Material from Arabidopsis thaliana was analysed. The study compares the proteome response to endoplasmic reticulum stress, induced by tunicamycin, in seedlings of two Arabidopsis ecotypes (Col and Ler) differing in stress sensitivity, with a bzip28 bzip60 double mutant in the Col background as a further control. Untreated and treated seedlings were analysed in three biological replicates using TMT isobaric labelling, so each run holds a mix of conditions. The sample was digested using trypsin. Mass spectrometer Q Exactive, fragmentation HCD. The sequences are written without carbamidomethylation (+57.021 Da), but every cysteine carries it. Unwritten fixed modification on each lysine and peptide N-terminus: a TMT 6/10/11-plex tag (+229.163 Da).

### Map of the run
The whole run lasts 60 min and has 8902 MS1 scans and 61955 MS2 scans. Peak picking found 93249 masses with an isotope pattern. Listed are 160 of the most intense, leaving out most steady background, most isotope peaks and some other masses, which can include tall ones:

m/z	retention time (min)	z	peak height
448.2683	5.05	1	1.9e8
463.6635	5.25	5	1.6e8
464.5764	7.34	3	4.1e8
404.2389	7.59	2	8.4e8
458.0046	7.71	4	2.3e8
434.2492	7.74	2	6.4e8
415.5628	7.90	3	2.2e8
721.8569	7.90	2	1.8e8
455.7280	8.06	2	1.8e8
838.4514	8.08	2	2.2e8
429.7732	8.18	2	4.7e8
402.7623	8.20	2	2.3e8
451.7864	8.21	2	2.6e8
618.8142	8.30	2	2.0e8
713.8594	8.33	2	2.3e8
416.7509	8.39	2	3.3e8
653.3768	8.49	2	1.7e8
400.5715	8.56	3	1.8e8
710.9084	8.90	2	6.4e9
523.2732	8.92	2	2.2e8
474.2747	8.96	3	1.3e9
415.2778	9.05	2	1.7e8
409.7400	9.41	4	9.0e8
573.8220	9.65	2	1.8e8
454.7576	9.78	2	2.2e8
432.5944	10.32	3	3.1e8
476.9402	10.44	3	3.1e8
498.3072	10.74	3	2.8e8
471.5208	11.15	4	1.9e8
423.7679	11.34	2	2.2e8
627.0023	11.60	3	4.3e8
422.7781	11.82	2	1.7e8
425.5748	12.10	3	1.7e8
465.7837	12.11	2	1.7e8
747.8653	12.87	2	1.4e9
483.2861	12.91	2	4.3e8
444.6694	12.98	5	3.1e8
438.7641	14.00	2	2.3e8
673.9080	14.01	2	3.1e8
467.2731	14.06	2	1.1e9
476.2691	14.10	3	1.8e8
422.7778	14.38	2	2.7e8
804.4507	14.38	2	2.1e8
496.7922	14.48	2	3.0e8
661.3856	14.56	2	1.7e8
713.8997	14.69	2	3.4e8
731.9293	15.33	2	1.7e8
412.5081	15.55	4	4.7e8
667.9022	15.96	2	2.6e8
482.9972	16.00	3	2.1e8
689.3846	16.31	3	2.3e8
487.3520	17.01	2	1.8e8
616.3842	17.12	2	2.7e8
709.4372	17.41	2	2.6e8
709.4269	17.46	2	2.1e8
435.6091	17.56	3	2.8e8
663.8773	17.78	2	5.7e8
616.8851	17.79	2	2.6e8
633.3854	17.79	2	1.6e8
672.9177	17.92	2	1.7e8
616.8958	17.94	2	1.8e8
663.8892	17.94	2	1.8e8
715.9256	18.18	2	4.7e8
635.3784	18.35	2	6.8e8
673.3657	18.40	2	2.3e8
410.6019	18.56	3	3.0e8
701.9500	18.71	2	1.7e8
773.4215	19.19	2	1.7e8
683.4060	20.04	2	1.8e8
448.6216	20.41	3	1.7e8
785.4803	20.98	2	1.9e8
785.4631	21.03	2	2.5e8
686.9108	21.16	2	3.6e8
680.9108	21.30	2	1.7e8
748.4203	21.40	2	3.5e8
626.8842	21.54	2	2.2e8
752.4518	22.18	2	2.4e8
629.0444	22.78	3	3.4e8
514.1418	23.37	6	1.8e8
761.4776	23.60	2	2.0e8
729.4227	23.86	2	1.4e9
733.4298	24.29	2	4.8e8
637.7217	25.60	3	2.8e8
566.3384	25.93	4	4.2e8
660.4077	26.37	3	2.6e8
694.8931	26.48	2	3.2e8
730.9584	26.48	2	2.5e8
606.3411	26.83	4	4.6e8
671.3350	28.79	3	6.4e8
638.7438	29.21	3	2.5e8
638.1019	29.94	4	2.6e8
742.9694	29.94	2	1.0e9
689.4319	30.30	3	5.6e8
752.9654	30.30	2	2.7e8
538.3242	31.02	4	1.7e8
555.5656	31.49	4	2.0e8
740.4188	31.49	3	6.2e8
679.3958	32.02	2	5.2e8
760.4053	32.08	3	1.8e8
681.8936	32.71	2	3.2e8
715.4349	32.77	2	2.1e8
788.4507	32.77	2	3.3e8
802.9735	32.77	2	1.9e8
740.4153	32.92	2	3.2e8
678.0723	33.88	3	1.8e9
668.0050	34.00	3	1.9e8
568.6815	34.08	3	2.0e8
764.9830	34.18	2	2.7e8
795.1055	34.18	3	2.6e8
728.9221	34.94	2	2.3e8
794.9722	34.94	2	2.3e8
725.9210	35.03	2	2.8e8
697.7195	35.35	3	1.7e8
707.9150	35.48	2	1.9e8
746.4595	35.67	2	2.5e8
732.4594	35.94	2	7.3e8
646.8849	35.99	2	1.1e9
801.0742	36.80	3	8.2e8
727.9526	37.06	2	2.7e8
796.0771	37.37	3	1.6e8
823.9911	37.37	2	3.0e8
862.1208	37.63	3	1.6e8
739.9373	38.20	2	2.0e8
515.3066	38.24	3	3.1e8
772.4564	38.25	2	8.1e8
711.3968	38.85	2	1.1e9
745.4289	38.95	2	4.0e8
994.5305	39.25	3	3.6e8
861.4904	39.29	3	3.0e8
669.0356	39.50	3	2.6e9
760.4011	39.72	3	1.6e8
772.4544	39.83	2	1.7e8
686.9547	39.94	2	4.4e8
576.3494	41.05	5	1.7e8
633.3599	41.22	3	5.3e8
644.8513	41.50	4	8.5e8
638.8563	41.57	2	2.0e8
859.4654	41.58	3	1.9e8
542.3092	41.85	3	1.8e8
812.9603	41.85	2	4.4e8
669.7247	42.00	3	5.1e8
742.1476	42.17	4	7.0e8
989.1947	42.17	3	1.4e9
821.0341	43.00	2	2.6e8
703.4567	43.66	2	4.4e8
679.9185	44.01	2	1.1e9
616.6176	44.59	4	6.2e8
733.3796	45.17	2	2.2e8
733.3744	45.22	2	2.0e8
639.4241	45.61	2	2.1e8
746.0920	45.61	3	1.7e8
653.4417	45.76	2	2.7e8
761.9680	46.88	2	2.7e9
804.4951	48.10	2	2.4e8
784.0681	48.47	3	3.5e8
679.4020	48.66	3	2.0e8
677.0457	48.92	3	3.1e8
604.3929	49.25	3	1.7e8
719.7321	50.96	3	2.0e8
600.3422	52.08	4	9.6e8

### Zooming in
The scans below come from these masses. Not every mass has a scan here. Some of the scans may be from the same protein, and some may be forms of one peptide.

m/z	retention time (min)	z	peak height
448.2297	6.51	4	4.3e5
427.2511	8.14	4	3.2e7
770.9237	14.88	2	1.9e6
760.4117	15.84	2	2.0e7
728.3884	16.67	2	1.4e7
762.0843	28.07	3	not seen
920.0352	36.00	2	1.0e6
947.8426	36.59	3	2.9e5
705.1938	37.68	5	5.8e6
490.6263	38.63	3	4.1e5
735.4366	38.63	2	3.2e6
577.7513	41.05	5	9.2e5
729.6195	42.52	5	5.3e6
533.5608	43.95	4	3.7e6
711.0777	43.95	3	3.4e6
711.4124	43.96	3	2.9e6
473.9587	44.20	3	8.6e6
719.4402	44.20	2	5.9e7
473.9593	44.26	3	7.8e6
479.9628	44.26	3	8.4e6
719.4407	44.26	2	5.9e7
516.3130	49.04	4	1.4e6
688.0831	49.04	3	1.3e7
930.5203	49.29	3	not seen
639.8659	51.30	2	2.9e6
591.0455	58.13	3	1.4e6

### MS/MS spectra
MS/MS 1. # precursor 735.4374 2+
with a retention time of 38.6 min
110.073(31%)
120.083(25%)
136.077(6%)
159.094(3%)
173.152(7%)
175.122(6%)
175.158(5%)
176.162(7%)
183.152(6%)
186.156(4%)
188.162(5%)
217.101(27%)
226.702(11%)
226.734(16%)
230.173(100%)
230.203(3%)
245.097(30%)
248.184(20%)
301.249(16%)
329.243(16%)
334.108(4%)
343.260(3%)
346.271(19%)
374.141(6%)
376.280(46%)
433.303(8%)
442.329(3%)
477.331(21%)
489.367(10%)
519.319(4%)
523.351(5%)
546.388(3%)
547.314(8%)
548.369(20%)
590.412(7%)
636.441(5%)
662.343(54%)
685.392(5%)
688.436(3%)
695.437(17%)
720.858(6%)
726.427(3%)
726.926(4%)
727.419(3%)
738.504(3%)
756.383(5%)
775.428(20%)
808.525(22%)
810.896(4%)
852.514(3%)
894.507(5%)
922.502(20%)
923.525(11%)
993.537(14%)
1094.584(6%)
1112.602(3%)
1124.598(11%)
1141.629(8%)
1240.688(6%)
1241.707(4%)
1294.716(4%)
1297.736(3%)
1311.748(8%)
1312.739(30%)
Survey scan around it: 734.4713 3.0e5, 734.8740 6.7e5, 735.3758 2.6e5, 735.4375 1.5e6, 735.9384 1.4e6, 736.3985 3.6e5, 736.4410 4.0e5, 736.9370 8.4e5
Best match: VW(+31.99)DLFATK
Certainty: 90%
Other possibilities: none
Fragment annotation: 230.173 = whole tag | 662.343 = b3 | 376.280 = y1 | 120.083 = immonium F | 808.525 = y5 | 477.331 = y2 | 922.502 = b5 | 775.428 = b4 | 548.369 = y3 | 695.437 = y4 | 301.249 = a1 | 329.243 = b1 | 993.537 = b6 | 1124.598 = y7-NH3 | 1141.629 = y7 | 547.314 = b2 | 1094.584 = b7 | 894.507 = a5 | 726.926 = precursor-NH3++ | 519.319 = a2 | 334.108 = internal W(+31.99)D | 727.419 = precursor-NH3++ isotope | 159.094 = immonium W | 726.427 = precursor-H2O++

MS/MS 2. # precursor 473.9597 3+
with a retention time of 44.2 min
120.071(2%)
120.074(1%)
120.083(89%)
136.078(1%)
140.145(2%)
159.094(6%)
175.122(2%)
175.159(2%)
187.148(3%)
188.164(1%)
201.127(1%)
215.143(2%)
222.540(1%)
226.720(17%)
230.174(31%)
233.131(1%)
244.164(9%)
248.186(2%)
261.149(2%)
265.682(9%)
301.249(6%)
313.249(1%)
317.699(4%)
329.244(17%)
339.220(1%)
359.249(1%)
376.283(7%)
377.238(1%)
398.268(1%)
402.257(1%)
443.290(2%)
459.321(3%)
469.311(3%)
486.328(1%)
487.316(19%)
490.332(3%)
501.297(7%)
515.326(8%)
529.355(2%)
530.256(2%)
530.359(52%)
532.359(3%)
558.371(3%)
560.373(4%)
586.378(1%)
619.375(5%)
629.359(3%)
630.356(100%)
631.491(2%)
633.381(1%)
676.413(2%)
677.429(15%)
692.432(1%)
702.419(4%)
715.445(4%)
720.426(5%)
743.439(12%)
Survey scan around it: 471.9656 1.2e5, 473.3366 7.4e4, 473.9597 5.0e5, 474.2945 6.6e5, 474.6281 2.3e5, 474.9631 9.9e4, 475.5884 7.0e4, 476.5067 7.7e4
Best match: VWDLFAT(-18.01)K
Certainty: 90%
Other possibilities: none
Fragment annotation: 630.356 = b3 | 120.083 = immonium F | 530.359 = y3 | 230.174 = whole tag | 329.244 = b1 | 677.429 = y4 | 743.439 = b4 | 265.682 = y3++ | 515.326 = b2 | 376.283 = y1 | 301.249 = a1 | 159.094 = immonium W | 715.445 = a4 | 459.321 = y2 | 339.220 = y4++

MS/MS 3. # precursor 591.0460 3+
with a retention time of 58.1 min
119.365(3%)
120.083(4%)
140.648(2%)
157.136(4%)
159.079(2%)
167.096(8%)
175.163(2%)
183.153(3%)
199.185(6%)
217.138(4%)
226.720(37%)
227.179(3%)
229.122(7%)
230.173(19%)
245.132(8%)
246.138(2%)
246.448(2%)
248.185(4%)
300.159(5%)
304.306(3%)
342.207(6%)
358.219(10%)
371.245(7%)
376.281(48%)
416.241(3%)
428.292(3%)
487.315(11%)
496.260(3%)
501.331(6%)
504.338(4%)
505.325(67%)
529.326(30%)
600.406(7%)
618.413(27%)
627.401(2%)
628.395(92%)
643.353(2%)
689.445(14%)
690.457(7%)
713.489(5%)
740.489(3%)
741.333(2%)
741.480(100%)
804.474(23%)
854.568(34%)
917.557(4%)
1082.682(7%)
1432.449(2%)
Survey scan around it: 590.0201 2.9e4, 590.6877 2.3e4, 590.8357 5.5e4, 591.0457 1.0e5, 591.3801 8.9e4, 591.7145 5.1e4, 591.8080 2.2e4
Best match: EGLVLLIDAIEK
Certainty: 99%
Other possibilities: none
Fragment annotation: 741.480 = b5 | 628.395 = b4 | 505.325 = y2 | 376.281 = y1 | 854.568 = b6 | 529.326 = b3 | 618.413 = y3 | 804.474 = y5 | 230.173 = whole tag | 689.445 = y4 | 487.315 = y2-H2O | 690.457 = y4 isotope | 229.122 = internal ID | 600.406 = y3-H2O | 1082.682 = b8 | 342.207 = internal LID | 199.185 = internal LL-CO | 501.331 = a3 | 713.489 = a5 | 300.159 = internal IDA | 917.557 = y6 | 227.179 = internal LL | 416.241 = b2

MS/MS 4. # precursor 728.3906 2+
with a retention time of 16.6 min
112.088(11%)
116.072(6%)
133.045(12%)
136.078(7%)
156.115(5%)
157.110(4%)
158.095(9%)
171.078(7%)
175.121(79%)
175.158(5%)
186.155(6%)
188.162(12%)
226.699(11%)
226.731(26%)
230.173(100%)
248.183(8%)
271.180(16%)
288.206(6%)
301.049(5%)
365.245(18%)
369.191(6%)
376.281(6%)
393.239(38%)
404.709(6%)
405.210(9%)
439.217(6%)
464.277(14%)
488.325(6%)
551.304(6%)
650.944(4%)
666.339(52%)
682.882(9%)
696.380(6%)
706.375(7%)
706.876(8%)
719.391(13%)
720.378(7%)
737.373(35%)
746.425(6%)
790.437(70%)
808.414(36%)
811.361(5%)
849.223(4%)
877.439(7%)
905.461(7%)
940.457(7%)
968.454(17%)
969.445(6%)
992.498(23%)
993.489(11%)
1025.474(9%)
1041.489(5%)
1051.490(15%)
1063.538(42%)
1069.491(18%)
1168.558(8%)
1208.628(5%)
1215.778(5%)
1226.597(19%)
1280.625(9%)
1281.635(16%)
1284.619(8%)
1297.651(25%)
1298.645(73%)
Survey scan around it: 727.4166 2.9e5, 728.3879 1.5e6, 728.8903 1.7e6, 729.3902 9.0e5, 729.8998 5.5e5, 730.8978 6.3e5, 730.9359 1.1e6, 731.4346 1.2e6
Best match: YASDAACTVLR
Certainty: 99%
Other possibilities: none
Fragment annotation: 230.173 = whole tag | 175.121 = y1 | 790.437 = y7 | 666.339 = b4 | 1063.538 = y10 | 393.239 = b1 | 808.414 = b6 | 737.373 = b5 | 992.498 = y9 | 365.245 = a1 | 1069.491 = b8 | 968.454 = b7 | 1281.635 = b10 | 271.180 = y2-NH3 | 1051.490 = b8-H2O | 464.277 = b2 | 719.391 = y6 | 133.045 = immonium C(cam) | 112.088 = immonium R-NH3 | 993.489 = y9 isotope | 158.095 = y1-NH3 | 1168.558 = b9 | 940.457 = a7 | 905.461 = y8 | 136.078 = immonium Y | 288.206 = y2 | 969.445 = b7 isotope | 488.325 = y4 | 551.304 = b3 | 1041.489 = a8 | 157.110 = y1-H2O

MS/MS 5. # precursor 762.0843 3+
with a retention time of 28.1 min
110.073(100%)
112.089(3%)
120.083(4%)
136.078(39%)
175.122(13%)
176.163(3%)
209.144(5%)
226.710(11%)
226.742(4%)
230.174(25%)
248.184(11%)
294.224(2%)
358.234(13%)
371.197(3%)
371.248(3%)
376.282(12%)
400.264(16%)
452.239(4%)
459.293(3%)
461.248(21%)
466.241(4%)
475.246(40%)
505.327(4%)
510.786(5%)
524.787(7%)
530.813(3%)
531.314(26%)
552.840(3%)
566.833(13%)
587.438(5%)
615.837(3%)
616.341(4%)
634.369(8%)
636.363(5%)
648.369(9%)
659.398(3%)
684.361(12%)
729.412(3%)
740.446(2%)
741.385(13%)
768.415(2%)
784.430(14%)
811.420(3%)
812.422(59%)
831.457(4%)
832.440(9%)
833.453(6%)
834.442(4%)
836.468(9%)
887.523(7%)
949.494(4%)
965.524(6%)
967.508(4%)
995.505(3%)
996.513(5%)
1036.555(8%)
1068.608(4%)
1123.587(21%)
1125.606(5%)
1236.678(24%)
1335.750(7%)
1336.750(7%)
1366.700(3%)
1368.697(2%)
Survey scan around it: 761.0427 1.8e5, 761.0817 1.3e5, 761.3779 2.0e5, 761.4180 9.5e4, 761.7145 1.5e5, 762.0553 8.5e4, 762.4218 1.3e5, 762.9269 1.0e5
Best match: QPNDGAHVLSAESLANLYR
Certainty: 99%
Other possibilities: none
Fragment annotation: 110.073 = immonium H | 812.422 = b6 | 475.246 = b7++ | 136.078 = immonium Y | 230.174 = whole tag | 1236.678 = y11 | 1123.587 = y10 | 784.430 = a6 | 175.122 = y1 | 358.234 = b1 | 741.385 = b5 | 684.361 = b4 | 836.468 = y7 | 1036.555 = y9 | 524.787 = b8++ | 1336.750 = y12 isotope | 1335.750 = y12 | 965.524 = y8 | 636.363 = y5 | 949.494 = b7 | 466.241 = b7-H2O++ | 112.089 = immonium R-NH3 | 615.837 = b10-H2O++

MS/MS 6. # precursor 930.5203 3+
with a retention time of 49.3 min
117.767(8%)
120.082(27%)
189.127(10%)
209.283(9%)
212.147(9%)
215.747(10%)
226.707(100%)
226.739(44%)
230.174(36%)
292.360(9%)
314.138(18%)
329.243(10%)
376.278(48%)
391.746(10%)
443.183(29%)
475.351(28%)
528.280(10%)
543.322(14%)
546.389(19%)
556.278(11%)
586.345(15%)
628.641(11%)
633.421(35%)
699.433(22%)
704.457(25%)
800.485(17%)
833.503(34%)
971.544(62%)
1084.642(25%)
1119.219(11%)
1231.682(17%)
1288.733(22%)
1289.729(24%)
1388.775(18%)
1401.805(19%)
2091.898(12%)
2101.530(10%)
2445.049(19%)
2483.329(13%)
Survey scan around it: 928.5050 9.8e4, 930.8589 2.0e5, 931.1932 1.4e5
Best match: VQELTGNIFGLPTDEIEASAVK
Certainty: 99%
Other possibilities: none
Fragment annotation: 971.544 = b7 | 376.278 = y1 | 230.174 = whole tag | 633.421 = y4 | 833.503 = y6 | 443.183 = internal PTDE | 475.351 = y2 | 120.082 = immonium F | 1084.642 = b8 | 704.457 = y5 | 1289.729 = b10 isotope | 699.433 = b4 | 1288.733 = b10 | 546.389 = y3 | 1401.805 = b11 | 314.138 = internal PTD | 1388.775 = y11 | 1231.682 = b9 | 800.485 = b5 | 586.345 = b3 | 329.243 = b1

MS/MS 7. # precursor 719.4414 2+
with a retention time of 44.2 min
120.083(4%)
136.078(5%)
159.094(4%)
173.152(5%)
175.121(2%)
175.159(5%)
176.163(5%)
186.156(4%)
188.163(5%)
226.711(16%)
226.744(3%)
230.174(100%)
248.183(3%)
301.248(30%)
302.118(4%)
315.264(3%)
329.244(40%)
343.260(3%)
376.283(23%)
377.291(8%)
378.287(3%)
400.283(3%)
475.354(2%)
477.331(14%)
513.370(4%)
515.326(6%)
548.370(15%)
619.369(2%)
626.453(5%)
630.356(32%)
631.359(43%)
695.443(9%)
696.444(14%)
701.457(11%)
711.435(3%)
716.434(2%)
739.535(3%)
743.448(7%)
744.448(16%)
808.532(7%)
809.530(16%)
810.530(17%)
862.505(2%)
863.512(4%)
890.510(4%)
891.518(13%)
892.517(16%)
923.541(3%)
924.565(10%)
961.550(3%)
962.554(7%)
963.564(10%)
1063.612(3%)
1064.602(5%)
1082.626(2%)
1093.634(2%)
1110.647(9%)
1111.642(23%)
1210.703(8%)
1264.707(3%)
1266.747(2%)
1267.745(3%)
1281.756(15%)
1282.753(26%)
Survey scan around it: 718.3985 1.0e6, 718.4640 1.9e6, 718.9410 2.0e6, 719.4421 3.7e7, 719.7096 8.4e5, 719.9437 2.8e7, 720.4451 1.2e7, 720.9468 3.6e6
Against scan 2, this peptide measures about 18.01 Da heavier. Shared peaks include that scan's b1, b2, b3, b4 and y1. Moved by the same mass: that scan's y2 to 477.331, y3 to 548.370, y4 to 695.443.
Best match: VWDLFATK
Certainty: 99%
Other possibilities: none
Fragment annotation: 230.174 = whole tag | 329.244 = b1 | 630.356 = b3 | 301.248 = a1 | 376.283 = y1 | 548.370 = y3 | 477.331 = y2 | 695.443 = y4 | 377.291 = y1 isotope | 808.532 = y5 | 743.448 = b4 | 515.326 = b2 | 120.083 = immonium F | 159.094 = immonium W | 890.510 = b5 | 961.550 = b6 | 862.505 = a5

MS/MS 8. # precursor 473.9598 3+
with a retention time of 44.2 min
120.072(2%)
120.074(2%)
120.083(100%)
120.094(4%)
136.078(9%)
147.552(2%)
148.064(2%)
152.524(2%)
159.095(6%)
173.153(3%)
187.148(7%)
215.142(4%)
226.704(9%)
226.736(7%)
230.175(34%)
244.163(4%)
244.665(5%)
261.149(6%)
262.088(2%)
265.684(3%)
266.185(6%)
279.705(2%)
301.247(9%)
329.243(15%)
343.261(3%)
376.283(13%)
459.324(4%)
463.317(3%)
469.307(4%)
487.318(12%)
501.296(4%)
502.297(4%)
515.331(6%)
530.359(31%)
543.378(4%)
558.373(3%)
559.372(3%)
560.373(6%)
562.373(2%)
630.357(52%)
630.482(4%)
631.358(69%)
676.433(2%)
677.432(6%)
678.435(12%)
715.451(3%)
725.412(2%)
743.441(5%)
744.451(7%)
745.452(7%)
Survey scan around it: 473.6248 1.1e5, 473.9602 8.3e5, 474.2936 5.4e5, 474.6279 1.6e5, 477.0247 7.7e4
The same precursor as scan 2 and at about the same time. The peaks in common include that scan's b2, b3, b4, y1, y2, y3, y3++ and y4.
Best match: VWDLFAT(-18.01)K
Certainty: 90%
Other possibilities: none
Fragment annotation: 120.083 = immonium F | 630.357 = b3 | 230.175 = whole tag | 530.359 = y3 | 329.243 = b1 | 376.283 = y1 | 301.247 = a1 | 159.095 = immonium W | 515.331 = b2 | 677.432 = y4 | 743.441 = b4 | 459.324 = y2 | 265.684 = y3++ | 715.451 = a4

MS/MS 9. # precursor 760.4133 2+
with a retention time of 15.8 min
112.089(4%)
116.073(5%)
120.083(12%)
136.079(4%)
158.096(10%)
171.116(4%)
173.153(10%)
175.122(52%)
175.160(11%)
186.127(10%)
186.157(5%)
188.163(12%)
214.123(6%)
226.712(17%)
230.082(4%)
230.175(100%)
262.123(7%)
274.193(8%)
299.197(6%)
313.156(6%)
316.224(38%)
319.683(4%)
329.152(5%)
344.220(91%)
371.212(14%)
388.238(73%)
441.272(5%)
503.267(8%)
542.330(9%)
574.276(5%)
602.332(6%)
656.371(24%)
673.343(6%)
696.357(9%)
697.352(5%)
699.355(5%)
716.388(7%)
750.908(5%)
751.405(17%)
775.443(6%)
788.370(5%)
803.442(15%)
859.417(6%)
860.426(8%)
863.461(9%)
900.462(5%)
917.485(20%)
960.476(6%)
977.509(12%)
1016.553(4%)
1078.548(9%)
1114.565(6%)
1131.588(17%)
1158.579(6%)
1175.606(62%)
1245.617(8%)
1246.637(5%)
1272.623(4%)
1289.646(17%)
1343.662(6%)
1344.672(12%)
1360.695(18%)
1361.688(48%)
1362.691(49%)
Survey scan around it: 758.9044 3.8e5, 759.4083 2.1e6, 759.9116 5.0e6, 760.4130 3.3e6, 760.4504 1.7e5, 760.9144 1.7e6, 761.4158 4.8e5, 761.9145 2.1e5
Best match: NPTNFNVDNVR picked at isotope +1
Certainty: 99%
Other possibilities: none
Fragment annotation: 230.175 = whole tag | 344.220 = b1 | 388.238 = y3 | 1175.606 = y10 | 175.122 = y1 | 316.224 = a1 | 656.371 = b4 | 917.485 = b6 | 1131.588 = b8 | 751.405 = precursor-NH3++ | 803.442 = b5 | 371.212 = y3-NH3 | 120.083 = immonium F | 977.509 = y8 | 186.127 = internal NV-CO | 158.096 = y1-NH3 | 542.330 = b3 | 1078.548 = y9 | 863.461 = y7 | 1245.617 = b9 | 503.267 = y4 | 274.193 = y2 | 262.123 = internal NF | 716.388 = y6 | 1158.579 = y10-NH3 | 214.123 = internal NV | 960.476 = y8-NH3 | 775.443 = a5 | 313.156 = internal PTN | 1114.565 = b8-NH3 | 673.343 = internal PTNFNV | 602.332 = y5 | 1246.637 = b9 isotope | 750.908 = precursor-H2O++ | 699.355 = y6-NH3 | 329.152 = internal NVD | 441.272 = b2 | 574.276 = internal PTNFN | 900.462 = b6-NH3 | 1016.553 = b7 | 112.089 = immonium R-NH3 | 230.082 = internal DN

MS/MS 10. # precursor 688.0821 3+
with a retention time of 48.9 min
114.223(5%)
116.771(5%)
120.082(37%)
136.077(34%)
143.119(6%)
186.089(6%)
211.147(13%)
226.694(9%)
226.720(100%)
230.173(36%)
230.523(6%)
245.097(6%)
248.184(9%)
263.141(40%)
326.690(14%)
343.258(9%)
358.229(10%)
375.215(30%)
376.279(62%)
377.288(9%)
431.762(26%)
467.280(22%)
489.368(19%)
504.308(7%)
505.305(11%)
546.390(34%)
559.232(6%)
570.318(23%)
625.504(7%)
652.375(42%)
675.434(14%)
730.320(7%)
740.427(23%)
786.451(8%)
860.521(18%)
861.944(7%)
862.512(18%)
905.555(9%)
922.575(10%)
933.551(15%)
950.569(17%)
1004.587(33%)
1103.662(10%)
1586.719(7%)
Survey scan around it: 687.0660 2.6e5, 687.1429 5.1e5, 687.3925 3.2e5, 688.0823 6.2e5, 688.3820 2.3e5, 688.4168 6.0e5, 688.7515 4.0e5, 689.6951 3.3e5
Best match: QFFPLAAVVGQEGIK
Certainty: 99%
Other possibilities: none
Fragment annotation: 376.279 = y1 | 652.375 = b3 | 120.082 = immonium F | 230.173 = whole tag | 546.390 = y3 | 1004.587 = b7 | 489.368 = y2 | 862.512 = b5 | 860.521 = y6 | 933.551 = b6 | 675.434 = y4 | 505.305 = b2 | 1103.662 = b8 | 358.229 = b1 | 377.288 = y1 isotope | 905.555 = a6

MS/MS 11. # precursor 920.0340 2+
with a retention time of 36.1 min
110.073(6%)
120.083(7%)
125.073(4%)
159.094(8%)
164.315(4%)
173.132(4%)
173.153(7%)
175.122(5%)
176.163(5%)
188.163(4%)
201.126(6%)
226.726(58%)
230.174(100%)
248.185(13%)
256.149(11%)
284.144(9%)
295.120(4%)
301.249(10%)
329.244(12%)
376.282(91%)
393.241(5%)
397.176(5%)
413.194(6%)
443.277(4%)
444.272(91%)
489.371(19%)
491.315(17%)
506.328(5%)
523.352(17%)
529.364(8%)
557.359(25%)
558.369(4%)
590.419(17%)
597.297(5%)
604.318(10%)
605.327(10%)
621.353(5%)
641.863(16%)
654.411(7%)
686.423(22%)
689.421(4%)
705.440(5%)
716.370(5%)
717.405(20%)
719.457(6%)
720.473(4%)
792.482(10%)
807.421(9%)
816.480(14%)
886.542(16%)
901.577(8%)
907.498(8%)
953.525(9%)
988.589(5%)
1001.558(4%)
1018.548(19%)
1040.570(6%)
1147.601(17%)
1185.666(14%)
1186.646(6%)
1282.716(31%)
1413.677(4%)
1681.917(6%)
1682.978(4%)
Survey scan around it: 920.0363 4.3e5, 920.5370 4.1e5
Best match: VDLPPSDSIYFK
Certainty: 99%
Other possibilities: none
Fragment annotation: 230.174 = whole tag | 376.282 = y1 | 444.272 = b2 | 1282.716 = y9 | 557.359 = b3 | 686.423 = y3 | 523.352 = y2 | 641.863 = y9++ | 886.542 = y5 | 1185.666 = y8 | 329.244 = b1 | 301.249 = a1 | 953.525 = b7 | 529.364 = a3 | 120.083 = immonium F | 654.411 = b4 | 1040.570 = b8 | 201.126 = internal SI | 397.176 = internal PPSD | 506.328 = y2-NH3 | 597.297 = internal PPSDSI | 1001.558 = y6 | 173.132 = internal SI-CO | 558.369 = b3 isotope
Likely interfering peptide: ETGSLVSDEPWECMDSTIDK, 3+, precursor 919.78. Ions: 491.315 = y2 | 604.318 = b4 | 705.440 = y4 | 717.405 = b5 | 792.482 = y5 | 816.480 = b6 | 907.498 = y6 | 1018.548 = b8 | 1147.601 = b9

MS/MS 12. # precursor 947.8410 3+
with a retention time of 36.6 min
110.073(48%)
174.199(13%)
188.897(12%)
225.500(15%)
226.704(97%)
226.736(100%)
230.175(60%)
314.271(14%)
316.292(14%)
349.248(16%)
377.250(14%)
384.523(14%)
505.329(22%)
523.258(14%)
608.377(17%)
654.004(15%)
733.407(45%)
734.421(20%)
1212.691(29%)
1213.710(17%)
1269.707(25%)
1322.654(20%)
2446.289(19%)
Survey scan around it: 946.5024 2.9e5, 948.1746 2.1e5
Best match: FPMGAPYTGGNIHGPPLGDLDEK
Certainty: 90%
Other possibilities: none
Fragment annotation: 230.175 = whole tag | 110.073 = immonium H | 733.407 = b5 | 1212.691 = y9 | 1269.707 = y10 | 505.329 = y2 | 734.421 = b5 isotope | 1322.654 = b11 | 1213.710 = y9 isotope | 349.248 = a1 | 377.250 = b1

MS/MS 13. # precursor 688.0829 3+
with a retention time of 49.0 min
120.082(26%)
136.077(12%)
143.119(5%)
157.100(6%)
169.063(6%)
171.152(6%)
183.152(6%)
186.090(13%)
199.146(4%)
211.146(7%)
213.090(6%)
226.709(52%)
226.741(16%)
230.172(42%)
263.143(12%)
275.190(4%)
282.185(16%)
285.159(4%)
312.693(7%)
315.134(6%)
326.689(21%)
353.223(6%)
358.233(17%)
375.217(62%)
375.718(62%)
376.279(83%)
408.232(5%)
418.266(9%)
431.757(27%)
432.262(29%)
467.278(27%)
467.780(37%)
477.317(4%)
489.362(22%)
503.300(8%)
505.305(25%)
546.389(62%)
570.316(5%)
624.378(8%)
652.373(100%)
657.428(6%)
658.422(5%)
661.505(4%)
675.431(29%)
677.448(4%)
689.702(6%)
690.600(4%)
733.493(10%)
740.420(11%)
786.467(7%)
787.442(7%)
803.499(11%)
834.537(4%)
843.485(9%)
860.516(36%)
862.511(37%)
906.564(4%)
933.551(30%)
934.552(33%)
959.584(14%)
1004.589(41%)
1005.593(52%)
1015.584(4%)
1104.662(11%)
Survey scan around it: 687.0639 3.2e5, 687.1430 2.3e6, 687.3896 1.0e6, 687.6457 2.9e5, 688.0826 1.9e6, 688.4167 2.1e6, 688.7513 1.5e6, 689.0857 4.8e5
The same precursor as scan 10 and at about the same time. Recurring here: that scan's b5, b6, b7, y1, y2, y3, y4 and y6.
Best match: QFFPLAAVVGQEGIK
Certainty: 99%
Other possibilities: none
Fragment annotation: 652.373 = b3 | 376.279 = y1 | 546.389 = y3 | 230.172 = whole tag | 1004.589 = b7 | 862.511 = b5 | 860.516 = y6 | 934.552 = b6 isotope | 933.551 = b6 | 675.431 = y4 | 120.082 = immonium F | 505.305 = b2 | 489.362 = y2 | 358.233 = b1 | 282.185 = internal PLA | 959.584 = y7 | 186.090 = internal GQ | 803.499 = y5 | 843.485 = y6-NH3 | 624.378 = a3 | 786.467 = y5-NH3 | 211.146 = internal PL | 353.223 = internal PLAA | 183.152 = internal PL-CO | 657.428 = y4-H2O | 157.100 = internal VG | 315.134 = internal GQE | 171.152 = internal VV-CO | 658.422 = y4-H2O isotope | 285.159 = internal VGQ | 199.146 = internal VV

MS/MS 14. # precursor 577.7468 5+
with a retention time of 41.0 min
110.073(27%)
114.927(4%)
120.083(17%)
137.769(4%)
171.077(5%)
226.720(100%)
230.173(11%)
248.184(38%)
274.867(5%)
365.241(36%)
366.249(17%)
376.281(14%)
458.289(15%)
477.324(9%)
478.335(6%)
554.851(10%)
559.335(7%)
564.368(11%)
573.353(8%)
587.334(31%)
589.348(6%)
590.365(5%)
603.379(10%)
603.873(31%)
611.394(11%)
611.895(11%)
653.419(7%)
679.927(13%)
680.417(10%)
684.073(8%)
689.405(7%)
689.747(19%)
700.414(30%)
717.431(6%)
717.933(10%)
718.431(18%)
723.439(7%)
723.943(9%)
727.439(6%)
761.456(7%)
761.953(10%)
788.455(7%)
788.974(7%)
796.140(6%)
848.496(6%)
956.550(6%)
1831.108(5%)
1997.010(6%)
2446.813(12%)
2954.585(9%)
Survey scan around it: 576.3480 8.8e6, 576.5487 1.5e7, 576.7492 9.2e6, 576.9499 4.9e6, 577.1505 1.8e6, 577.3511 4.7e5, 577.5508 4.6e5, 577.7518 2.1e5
Best match: unassigned

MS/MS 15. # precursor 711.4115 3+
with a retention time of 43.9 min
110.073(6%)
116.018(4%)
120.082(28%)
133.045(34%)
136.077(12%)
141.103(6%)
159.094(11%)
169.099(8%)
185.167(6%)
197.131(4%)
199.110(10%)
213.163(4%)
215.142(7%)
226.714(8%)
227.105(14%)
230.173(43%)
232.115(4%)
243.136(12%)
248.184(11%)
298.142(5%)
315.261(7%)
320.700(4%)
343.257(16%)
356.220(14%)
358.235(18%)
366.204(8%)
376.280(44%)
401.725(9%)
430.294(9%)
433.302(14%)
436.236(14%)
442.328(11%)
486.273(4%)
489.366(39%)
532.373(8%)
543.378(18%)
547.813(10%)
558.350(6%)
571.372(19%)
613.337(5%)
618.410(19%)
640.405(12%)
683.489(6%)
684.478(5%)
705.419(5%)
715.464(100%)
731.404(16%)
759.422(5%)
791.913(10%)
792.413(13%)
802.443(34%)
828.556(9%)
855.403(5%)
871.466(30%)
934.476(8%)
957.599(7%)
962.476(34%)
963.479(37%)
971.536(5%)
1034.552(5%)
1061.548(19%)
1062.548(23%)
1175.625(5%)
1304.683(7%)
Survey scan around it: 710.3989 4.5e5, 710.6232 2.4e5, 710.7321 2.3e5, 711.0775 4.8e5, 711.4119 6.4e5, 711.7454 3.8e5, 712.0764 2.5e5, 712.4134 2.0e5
Best match: IVECACVIELPELK picked at isotope +1
Certainty: 99%
Other possibilities: none
Fragment annotation: 715.464 = y4 | 376.280 = y1 | 230.173 = whole tag | 489.366 = y2 | 963.479 = b6 isotope | 133.045 = immonium C(cam) | 962.476 = b6 | 802.443 = b5 | 1062.548 = b7 isotope | 1061.548 = b7 | 571.372 = b3 | 618.410 = y3 | 543.378 = a3 | 358.235 = y4++ | 731.404 = b4 | 343.257 = b1 | 356.220 = internal IEL | 227.105 = internal PE | 243.136 = internal IE | 442.328 = b2 | 199.110 = internal PE-CO | 828.556 = y5 | 934.476 = a6 | 315.261 = a1 | 215.142 = internal IE-CO | 957.599 = y6 | 185.167 = internal VI-CO | 213.163 = internal VI

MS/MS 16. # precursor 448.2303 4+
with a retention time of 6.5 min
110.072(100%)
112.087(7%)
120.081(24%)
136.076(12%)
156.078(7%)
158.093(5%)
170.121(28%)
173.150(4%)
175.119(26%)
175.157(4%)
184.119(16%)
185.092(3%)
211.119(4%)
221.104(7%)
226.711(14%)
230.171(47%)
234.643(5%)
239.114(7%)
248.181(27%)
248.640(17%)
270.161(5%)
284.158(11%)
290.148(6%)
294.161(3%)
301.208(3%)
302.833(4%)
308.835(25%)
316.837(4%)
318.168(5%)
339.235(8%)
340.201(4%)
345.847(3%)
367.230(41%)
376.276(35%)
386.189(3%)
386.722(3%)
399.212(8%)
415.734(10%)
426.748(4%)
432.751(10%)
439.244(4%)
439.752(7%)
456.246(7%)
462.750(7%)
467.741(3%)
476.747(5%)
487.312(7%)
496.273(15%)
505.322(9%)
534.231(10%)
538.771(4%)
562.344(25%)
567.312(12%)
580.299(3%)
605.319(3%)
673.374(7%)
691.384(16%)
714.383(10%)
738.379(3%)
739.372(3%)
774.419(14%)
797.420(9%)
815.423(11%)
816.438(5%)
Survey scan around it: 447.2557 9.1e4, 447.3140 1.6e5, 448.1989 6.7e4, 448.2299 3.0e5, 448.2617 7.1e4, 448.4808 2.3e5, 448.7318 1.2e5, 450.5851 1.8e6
Best match: HEAFTHM(+15.99)EGEK
Certainty: 90%
Other possibilities: none
Fragment annotation: 110.072 = immonium H | 230.171 = whole tag | 367.230 = b1 | 376.276 = y1 | 562.344 = y3 | 120.081 = immonium F | 248.640 = b2++ | 184.119 = b1++ | 691.384 = y4 | 496.273 = b2 | 774.419 = y5-CH4SO | 567.312 = b3 | 815.423 = b5 | 284.158 = b3++ | 714.383 = b4 | 505.322 = y2 | 797.420 = b5-H2O | 339.235 = a1 | 399.212 = b5-H2O++ | 673.374 = y4-H2O | 221.104 = internal TH-H2O | 239.114 = internal TH | 487.312 = y2-H2O | 318.168 = b6+++ | 816.438 = b5 isotope | 476.747 = b6++ | 211.119 = internal TH-CO | 538.771 = y7++ | 467.741 = b6-H2O++ | 386.189 = internal FTH

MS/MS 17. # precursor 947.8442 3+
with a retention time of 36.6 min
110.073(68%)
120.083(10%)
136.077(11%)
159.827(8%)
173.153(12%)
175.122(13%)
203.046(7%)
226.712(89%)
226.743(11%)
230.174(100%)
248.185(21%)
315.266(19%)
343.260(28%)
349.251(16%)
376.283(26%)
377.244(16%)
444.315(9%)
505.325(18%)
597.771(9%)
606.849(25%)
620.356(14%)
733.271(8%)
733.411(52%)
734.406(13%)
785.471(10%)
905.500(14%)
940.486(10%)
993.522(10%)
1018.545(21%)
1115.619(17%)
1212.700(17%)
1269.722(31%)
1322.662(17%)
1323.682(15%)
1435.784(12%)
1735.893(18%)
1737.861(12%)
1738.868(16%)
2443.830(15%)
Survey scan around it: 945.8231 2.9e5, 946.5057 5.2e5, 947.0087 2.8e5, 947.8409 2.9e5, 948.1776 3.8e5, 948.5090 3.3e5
Same precursor as scan 12 and at about the same time. Recurring here: scan 12's b1, b5, b11, y2, y9 and y10.
Best match: FPMGAPYTGGNIHGPPLGDLDEK
Certainty: 98%
Other possibilities: none
Fragment annotation: 230.174 = whole tag | 110.073 = immonium H | 733.411 = b5 | 1269.722 = y10 | 376.283 = y1 | 606.849 = y9++ | 505.325 = y2 | 1322.662 = b11 | 1115.619 = y8 | 1212.700 = y9 | 377.244 = b1 | 349.251 = a1 | 1323.682 = b11 isotope | 620.356 = y3 | 905.500 = y6 | 734.406 = b5 isotope | 136.077 = immonium Y | 993.522 = b7 | 120.083 = immonium F

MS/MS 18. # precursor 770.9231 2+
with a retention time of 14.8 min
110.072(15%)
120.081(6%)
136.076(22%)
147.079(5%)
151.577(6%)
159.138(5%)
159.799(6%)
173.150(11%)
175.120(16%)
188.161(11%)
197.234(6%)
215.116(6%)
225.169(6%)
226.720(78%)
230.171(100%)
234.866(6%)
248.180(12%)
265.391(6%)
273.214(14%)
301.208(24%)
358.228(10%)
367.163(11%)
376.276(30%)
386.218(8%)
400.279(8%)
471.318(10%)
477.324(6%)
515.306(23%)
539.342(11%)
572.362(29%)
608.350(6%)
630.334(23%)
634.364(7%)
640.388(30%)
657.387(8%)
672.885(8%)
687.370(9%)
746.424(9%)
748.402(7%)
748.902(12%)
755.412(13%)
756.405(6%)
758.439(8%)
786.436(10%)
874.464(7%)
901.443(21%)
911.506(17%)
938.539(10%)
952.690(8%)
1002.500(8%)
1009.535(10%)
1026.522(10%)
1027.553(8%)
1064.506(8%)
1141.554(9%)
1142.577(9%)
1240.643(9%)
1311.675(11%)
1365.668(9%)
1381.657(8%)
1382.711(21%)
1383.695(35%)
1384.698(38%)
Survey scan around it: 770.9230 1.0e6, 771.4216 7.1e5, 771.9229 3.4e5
Best match: AVDDGVN(+0.98)TYK
Certainty: 99%
Other possibilities: none
Fragment annotation: 230.171 = whole tag | 640.388 = y3 | 376.276 = y1 | 301.208 = b1 | 630.334 = b4 | 515.306 = b3 | 136.076 = immonium Y | 901.443 = b7 | 911.506 = y6 | 273.214 = a1 | 755.412 = y4 | 539.342 = y2 | 786.436 = b6 | 1026.522 = y7 | 1141.554 = y8 | 687.370 = b5 | 1240.643 = y9 | 758.439 = a6 | 400.279 = b2 | 1002.500 = b8 | 756.405 = y4 isotope

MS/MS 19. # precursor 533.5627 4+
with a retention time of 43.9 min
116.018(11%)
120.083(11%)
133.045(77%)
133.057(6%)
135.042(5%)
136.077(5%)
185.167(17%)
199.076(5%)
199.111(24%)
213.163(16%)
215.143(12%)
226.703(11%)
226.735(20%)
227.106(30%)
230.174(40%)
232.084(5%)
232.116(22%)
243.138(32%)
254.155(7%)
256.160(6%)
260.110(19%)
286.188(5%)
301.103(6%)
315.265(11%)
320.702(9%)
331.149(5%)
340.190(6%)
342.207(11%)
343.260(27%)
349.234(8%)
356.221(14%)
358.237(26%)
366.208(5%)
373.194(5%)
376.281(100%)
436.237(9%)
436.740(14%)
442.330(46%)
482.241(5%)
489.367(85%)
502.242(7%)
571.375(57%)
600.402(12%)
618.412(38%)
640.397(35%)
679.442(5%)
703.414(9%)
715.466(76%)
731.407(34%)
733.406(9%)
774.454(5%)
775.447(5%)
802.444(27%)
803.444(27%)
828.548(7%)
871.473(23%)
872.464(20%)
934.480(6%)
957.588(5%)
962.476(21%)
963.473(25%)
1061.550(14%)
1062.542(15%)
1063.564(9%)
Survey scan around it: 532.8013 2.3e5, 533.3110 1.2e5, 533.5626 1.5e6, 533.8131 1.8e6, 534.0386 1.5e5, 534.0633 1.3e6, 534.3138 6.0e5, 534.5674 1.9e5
Best match: IVECACVIELPELK
Certainty: 99%
Other possibilities: none
Fragment annotation: 376.281 = y1 | 489.367 = y2 | 133.045 = immonium C(cam) | 715.466 = y4 | 571.375 = b3 | 442.330 = b2 | 230.174 = whole tag | 618.412 = y3 | 731.407 = b4 | 243.138 = internal IE | 227.106 = internal PE | 343.260 = b1 | 803.444 = b5 isotope | 802.444 = b5 | 358.237 = y4++ | 963.473 = b6 isotope | 199.111 = internal PE-CO | 232.116 = internal CV-CO | 962.476 = b6 | 260.110 = internal CV | 185.167 = internal VI-CO | 213.163 = internal VI | 1062.542 = b7 isotope | 1061.550 = b7 | 356.221 = internal IEL | 600.402 = y3-H2O | 215.143 = internal IE-CO | 342.207 = internal VIE | 315.265 = a1 | 703.414 = a4 | 1063.564 = b7 2nd isotope | 349.234 = y4-H2O++ | 828.548 = y5 | 502.242 = internal CVIE | 340.190 = internal ELP | 934.480 = a6 | 331.149 = internal ACV | 957.588 = y6 | 373.194 = internal CVI | 774.454 = a5

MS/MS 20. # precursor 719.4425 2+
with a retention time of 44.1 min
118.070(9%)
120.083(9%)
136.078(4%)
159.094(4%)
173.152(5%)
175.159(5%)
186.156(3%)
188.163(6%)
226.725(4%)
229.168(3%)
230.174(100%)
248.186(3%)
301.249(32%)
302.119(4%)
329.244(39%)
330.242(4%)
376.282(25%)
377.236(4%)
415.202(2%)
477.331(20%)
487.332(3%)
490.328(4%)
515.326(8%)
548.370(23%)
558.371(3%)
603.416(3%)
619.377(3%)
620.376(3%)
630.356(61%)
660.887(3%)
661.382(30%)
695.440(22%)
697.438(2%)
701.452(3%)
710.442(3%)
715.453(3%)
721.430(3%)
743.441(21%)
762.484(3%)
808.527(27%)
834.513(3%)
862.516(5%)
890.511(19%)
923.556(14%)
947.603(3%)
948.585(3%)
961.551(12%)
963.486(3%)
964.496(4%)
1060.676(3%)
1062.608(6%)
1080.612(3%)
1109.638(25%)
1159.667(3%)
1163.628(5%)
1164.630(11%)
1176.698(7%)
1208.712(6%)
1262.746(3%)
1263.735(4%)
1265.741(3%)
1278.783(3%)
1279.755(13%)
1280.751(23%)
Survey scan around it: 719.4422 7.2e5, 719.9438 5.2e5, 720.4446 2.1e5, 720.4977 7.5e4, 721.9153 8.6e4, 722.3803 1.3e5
The same precursor as scan 7 and at about the same time. The peaks in common include that scan's b4, b5, b6, y1, y2, y3, y4 and y5.
Best match: VWDLFATK
Certainty: 99%
Other possibilities: none
Fragment annotation: 230.174 = whole tag | 630.356 = b3 | 329.244 = b1 | 301.249 = a1 | 808.527 = y5 | 376.282 = y1 | 1109.638 = y7 | 548.370 = y3 | 695.440 = y4 | 743.441 = b4 | 477.331 = y2 | 890.511 = b5 | 923.556 = y6 | 961.551 = b6 | 120.083 = immonium F | 515.326 = b2 | 1062.608 = b7 | 862.516 = a5 | 302.119 = internal WD | 159.094 = immonium W | 330.242 = b1 isotope | 487.332 = a2 | 710.442 = precursor-H2O++ | 715.453 = a4 | 415.202 = internal WDL

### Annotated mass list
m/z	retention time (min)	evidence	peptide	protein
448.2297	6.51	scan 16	HEAFTHM(+15.99)EGEK	PANK2
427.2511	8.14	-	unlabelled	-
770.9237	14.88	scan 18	AVDDGVN(+0.98)TYK	CCT8
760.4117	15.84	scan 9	NPTNFNVDNVR picked at isotope +1	CCT8
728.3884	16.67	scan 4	YASDAACTVLR	CCT8
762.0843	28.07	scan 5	QPNDGAHVLSAESLANLYR	phosphopyruvate hydratase (A0A178WLX2)
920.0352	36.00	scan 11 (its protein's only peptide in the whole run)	VDLPPSDSIYFK	hypothetical protein (A0A7G2F8W7) (rests on one peptide)
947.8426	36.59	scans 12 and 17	FPMGAPYTGGNIHGPPLGDLDEK	PANK2
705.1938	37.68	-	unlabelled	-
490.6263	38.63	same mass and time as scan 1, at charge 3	VW(+31.99)DLFATK	CCT8
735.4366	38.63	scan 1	VW(+31.99)DLFATK	CCT8
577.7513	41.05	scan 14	unlabelled	-
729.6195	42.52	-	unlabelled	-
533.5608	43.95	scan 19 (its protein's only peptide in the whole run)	IVECACVIELPELK	APT1 (rests on one peptide)
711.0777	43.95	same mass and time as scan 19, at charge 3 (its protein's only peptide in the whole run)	IVECACVIELPELK	APT1 (rests on one peptide)
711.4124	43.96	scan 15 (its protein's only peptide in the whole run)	IVECACVIELPELK picked at isotope +1	APT1 (rests on one peptide)
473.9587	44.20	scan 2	VWDLFAT(-18.01)K	CCT8
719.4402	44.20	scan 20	VWDLFATK	CCT8
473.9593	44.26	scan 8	VWDLFAT(-18.01)K	CCT8
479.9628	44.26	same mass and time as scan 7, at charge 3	VWDLFATK	CCT8
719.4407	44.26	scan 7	VWDLFATK	CCT8
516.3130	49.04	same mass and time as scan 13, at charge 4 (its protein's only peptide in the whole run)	QFFPLAAVVGQEGIK	CHLD (rests on one peptide)
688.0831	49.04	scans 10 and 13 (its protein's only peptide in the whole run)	QFFPLAAVVGQEGIK	CHLD (rests on one peptide)
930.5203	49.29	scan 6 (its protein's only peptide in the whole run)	VQELTGNIFGLPTDEIEASAVK	NAA25 (rests on one peptide)
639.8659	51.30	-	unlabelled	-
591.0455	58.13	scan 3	EGLVLLIDAIEK	phosphopyruvate hydratase (A0A178WLX2)

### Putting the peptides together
- Scans 1, 2, 4, 7, 8, 9, 18 and 20: 4 peptides of T-complex protein 1 subunit theta (CCT8, Q94K05). These scans cover residues 196-206, 394-403, 498-505 and 511-521 of its 549 residues.
- Scans 3 and 5: 2 peptides of phosphopyruvate hydratase (AXX17_At1g68380, A0A178WLX2). These scans cover residues 267-278 and 310-328 of its 477 residues.
- Scans 12, 16 and 17: 2 peptides of Pantothenate kinase 2 (PANK2, Q8L5Y9). These scans cover residues 218-228 and 441-463 of its 901 residues.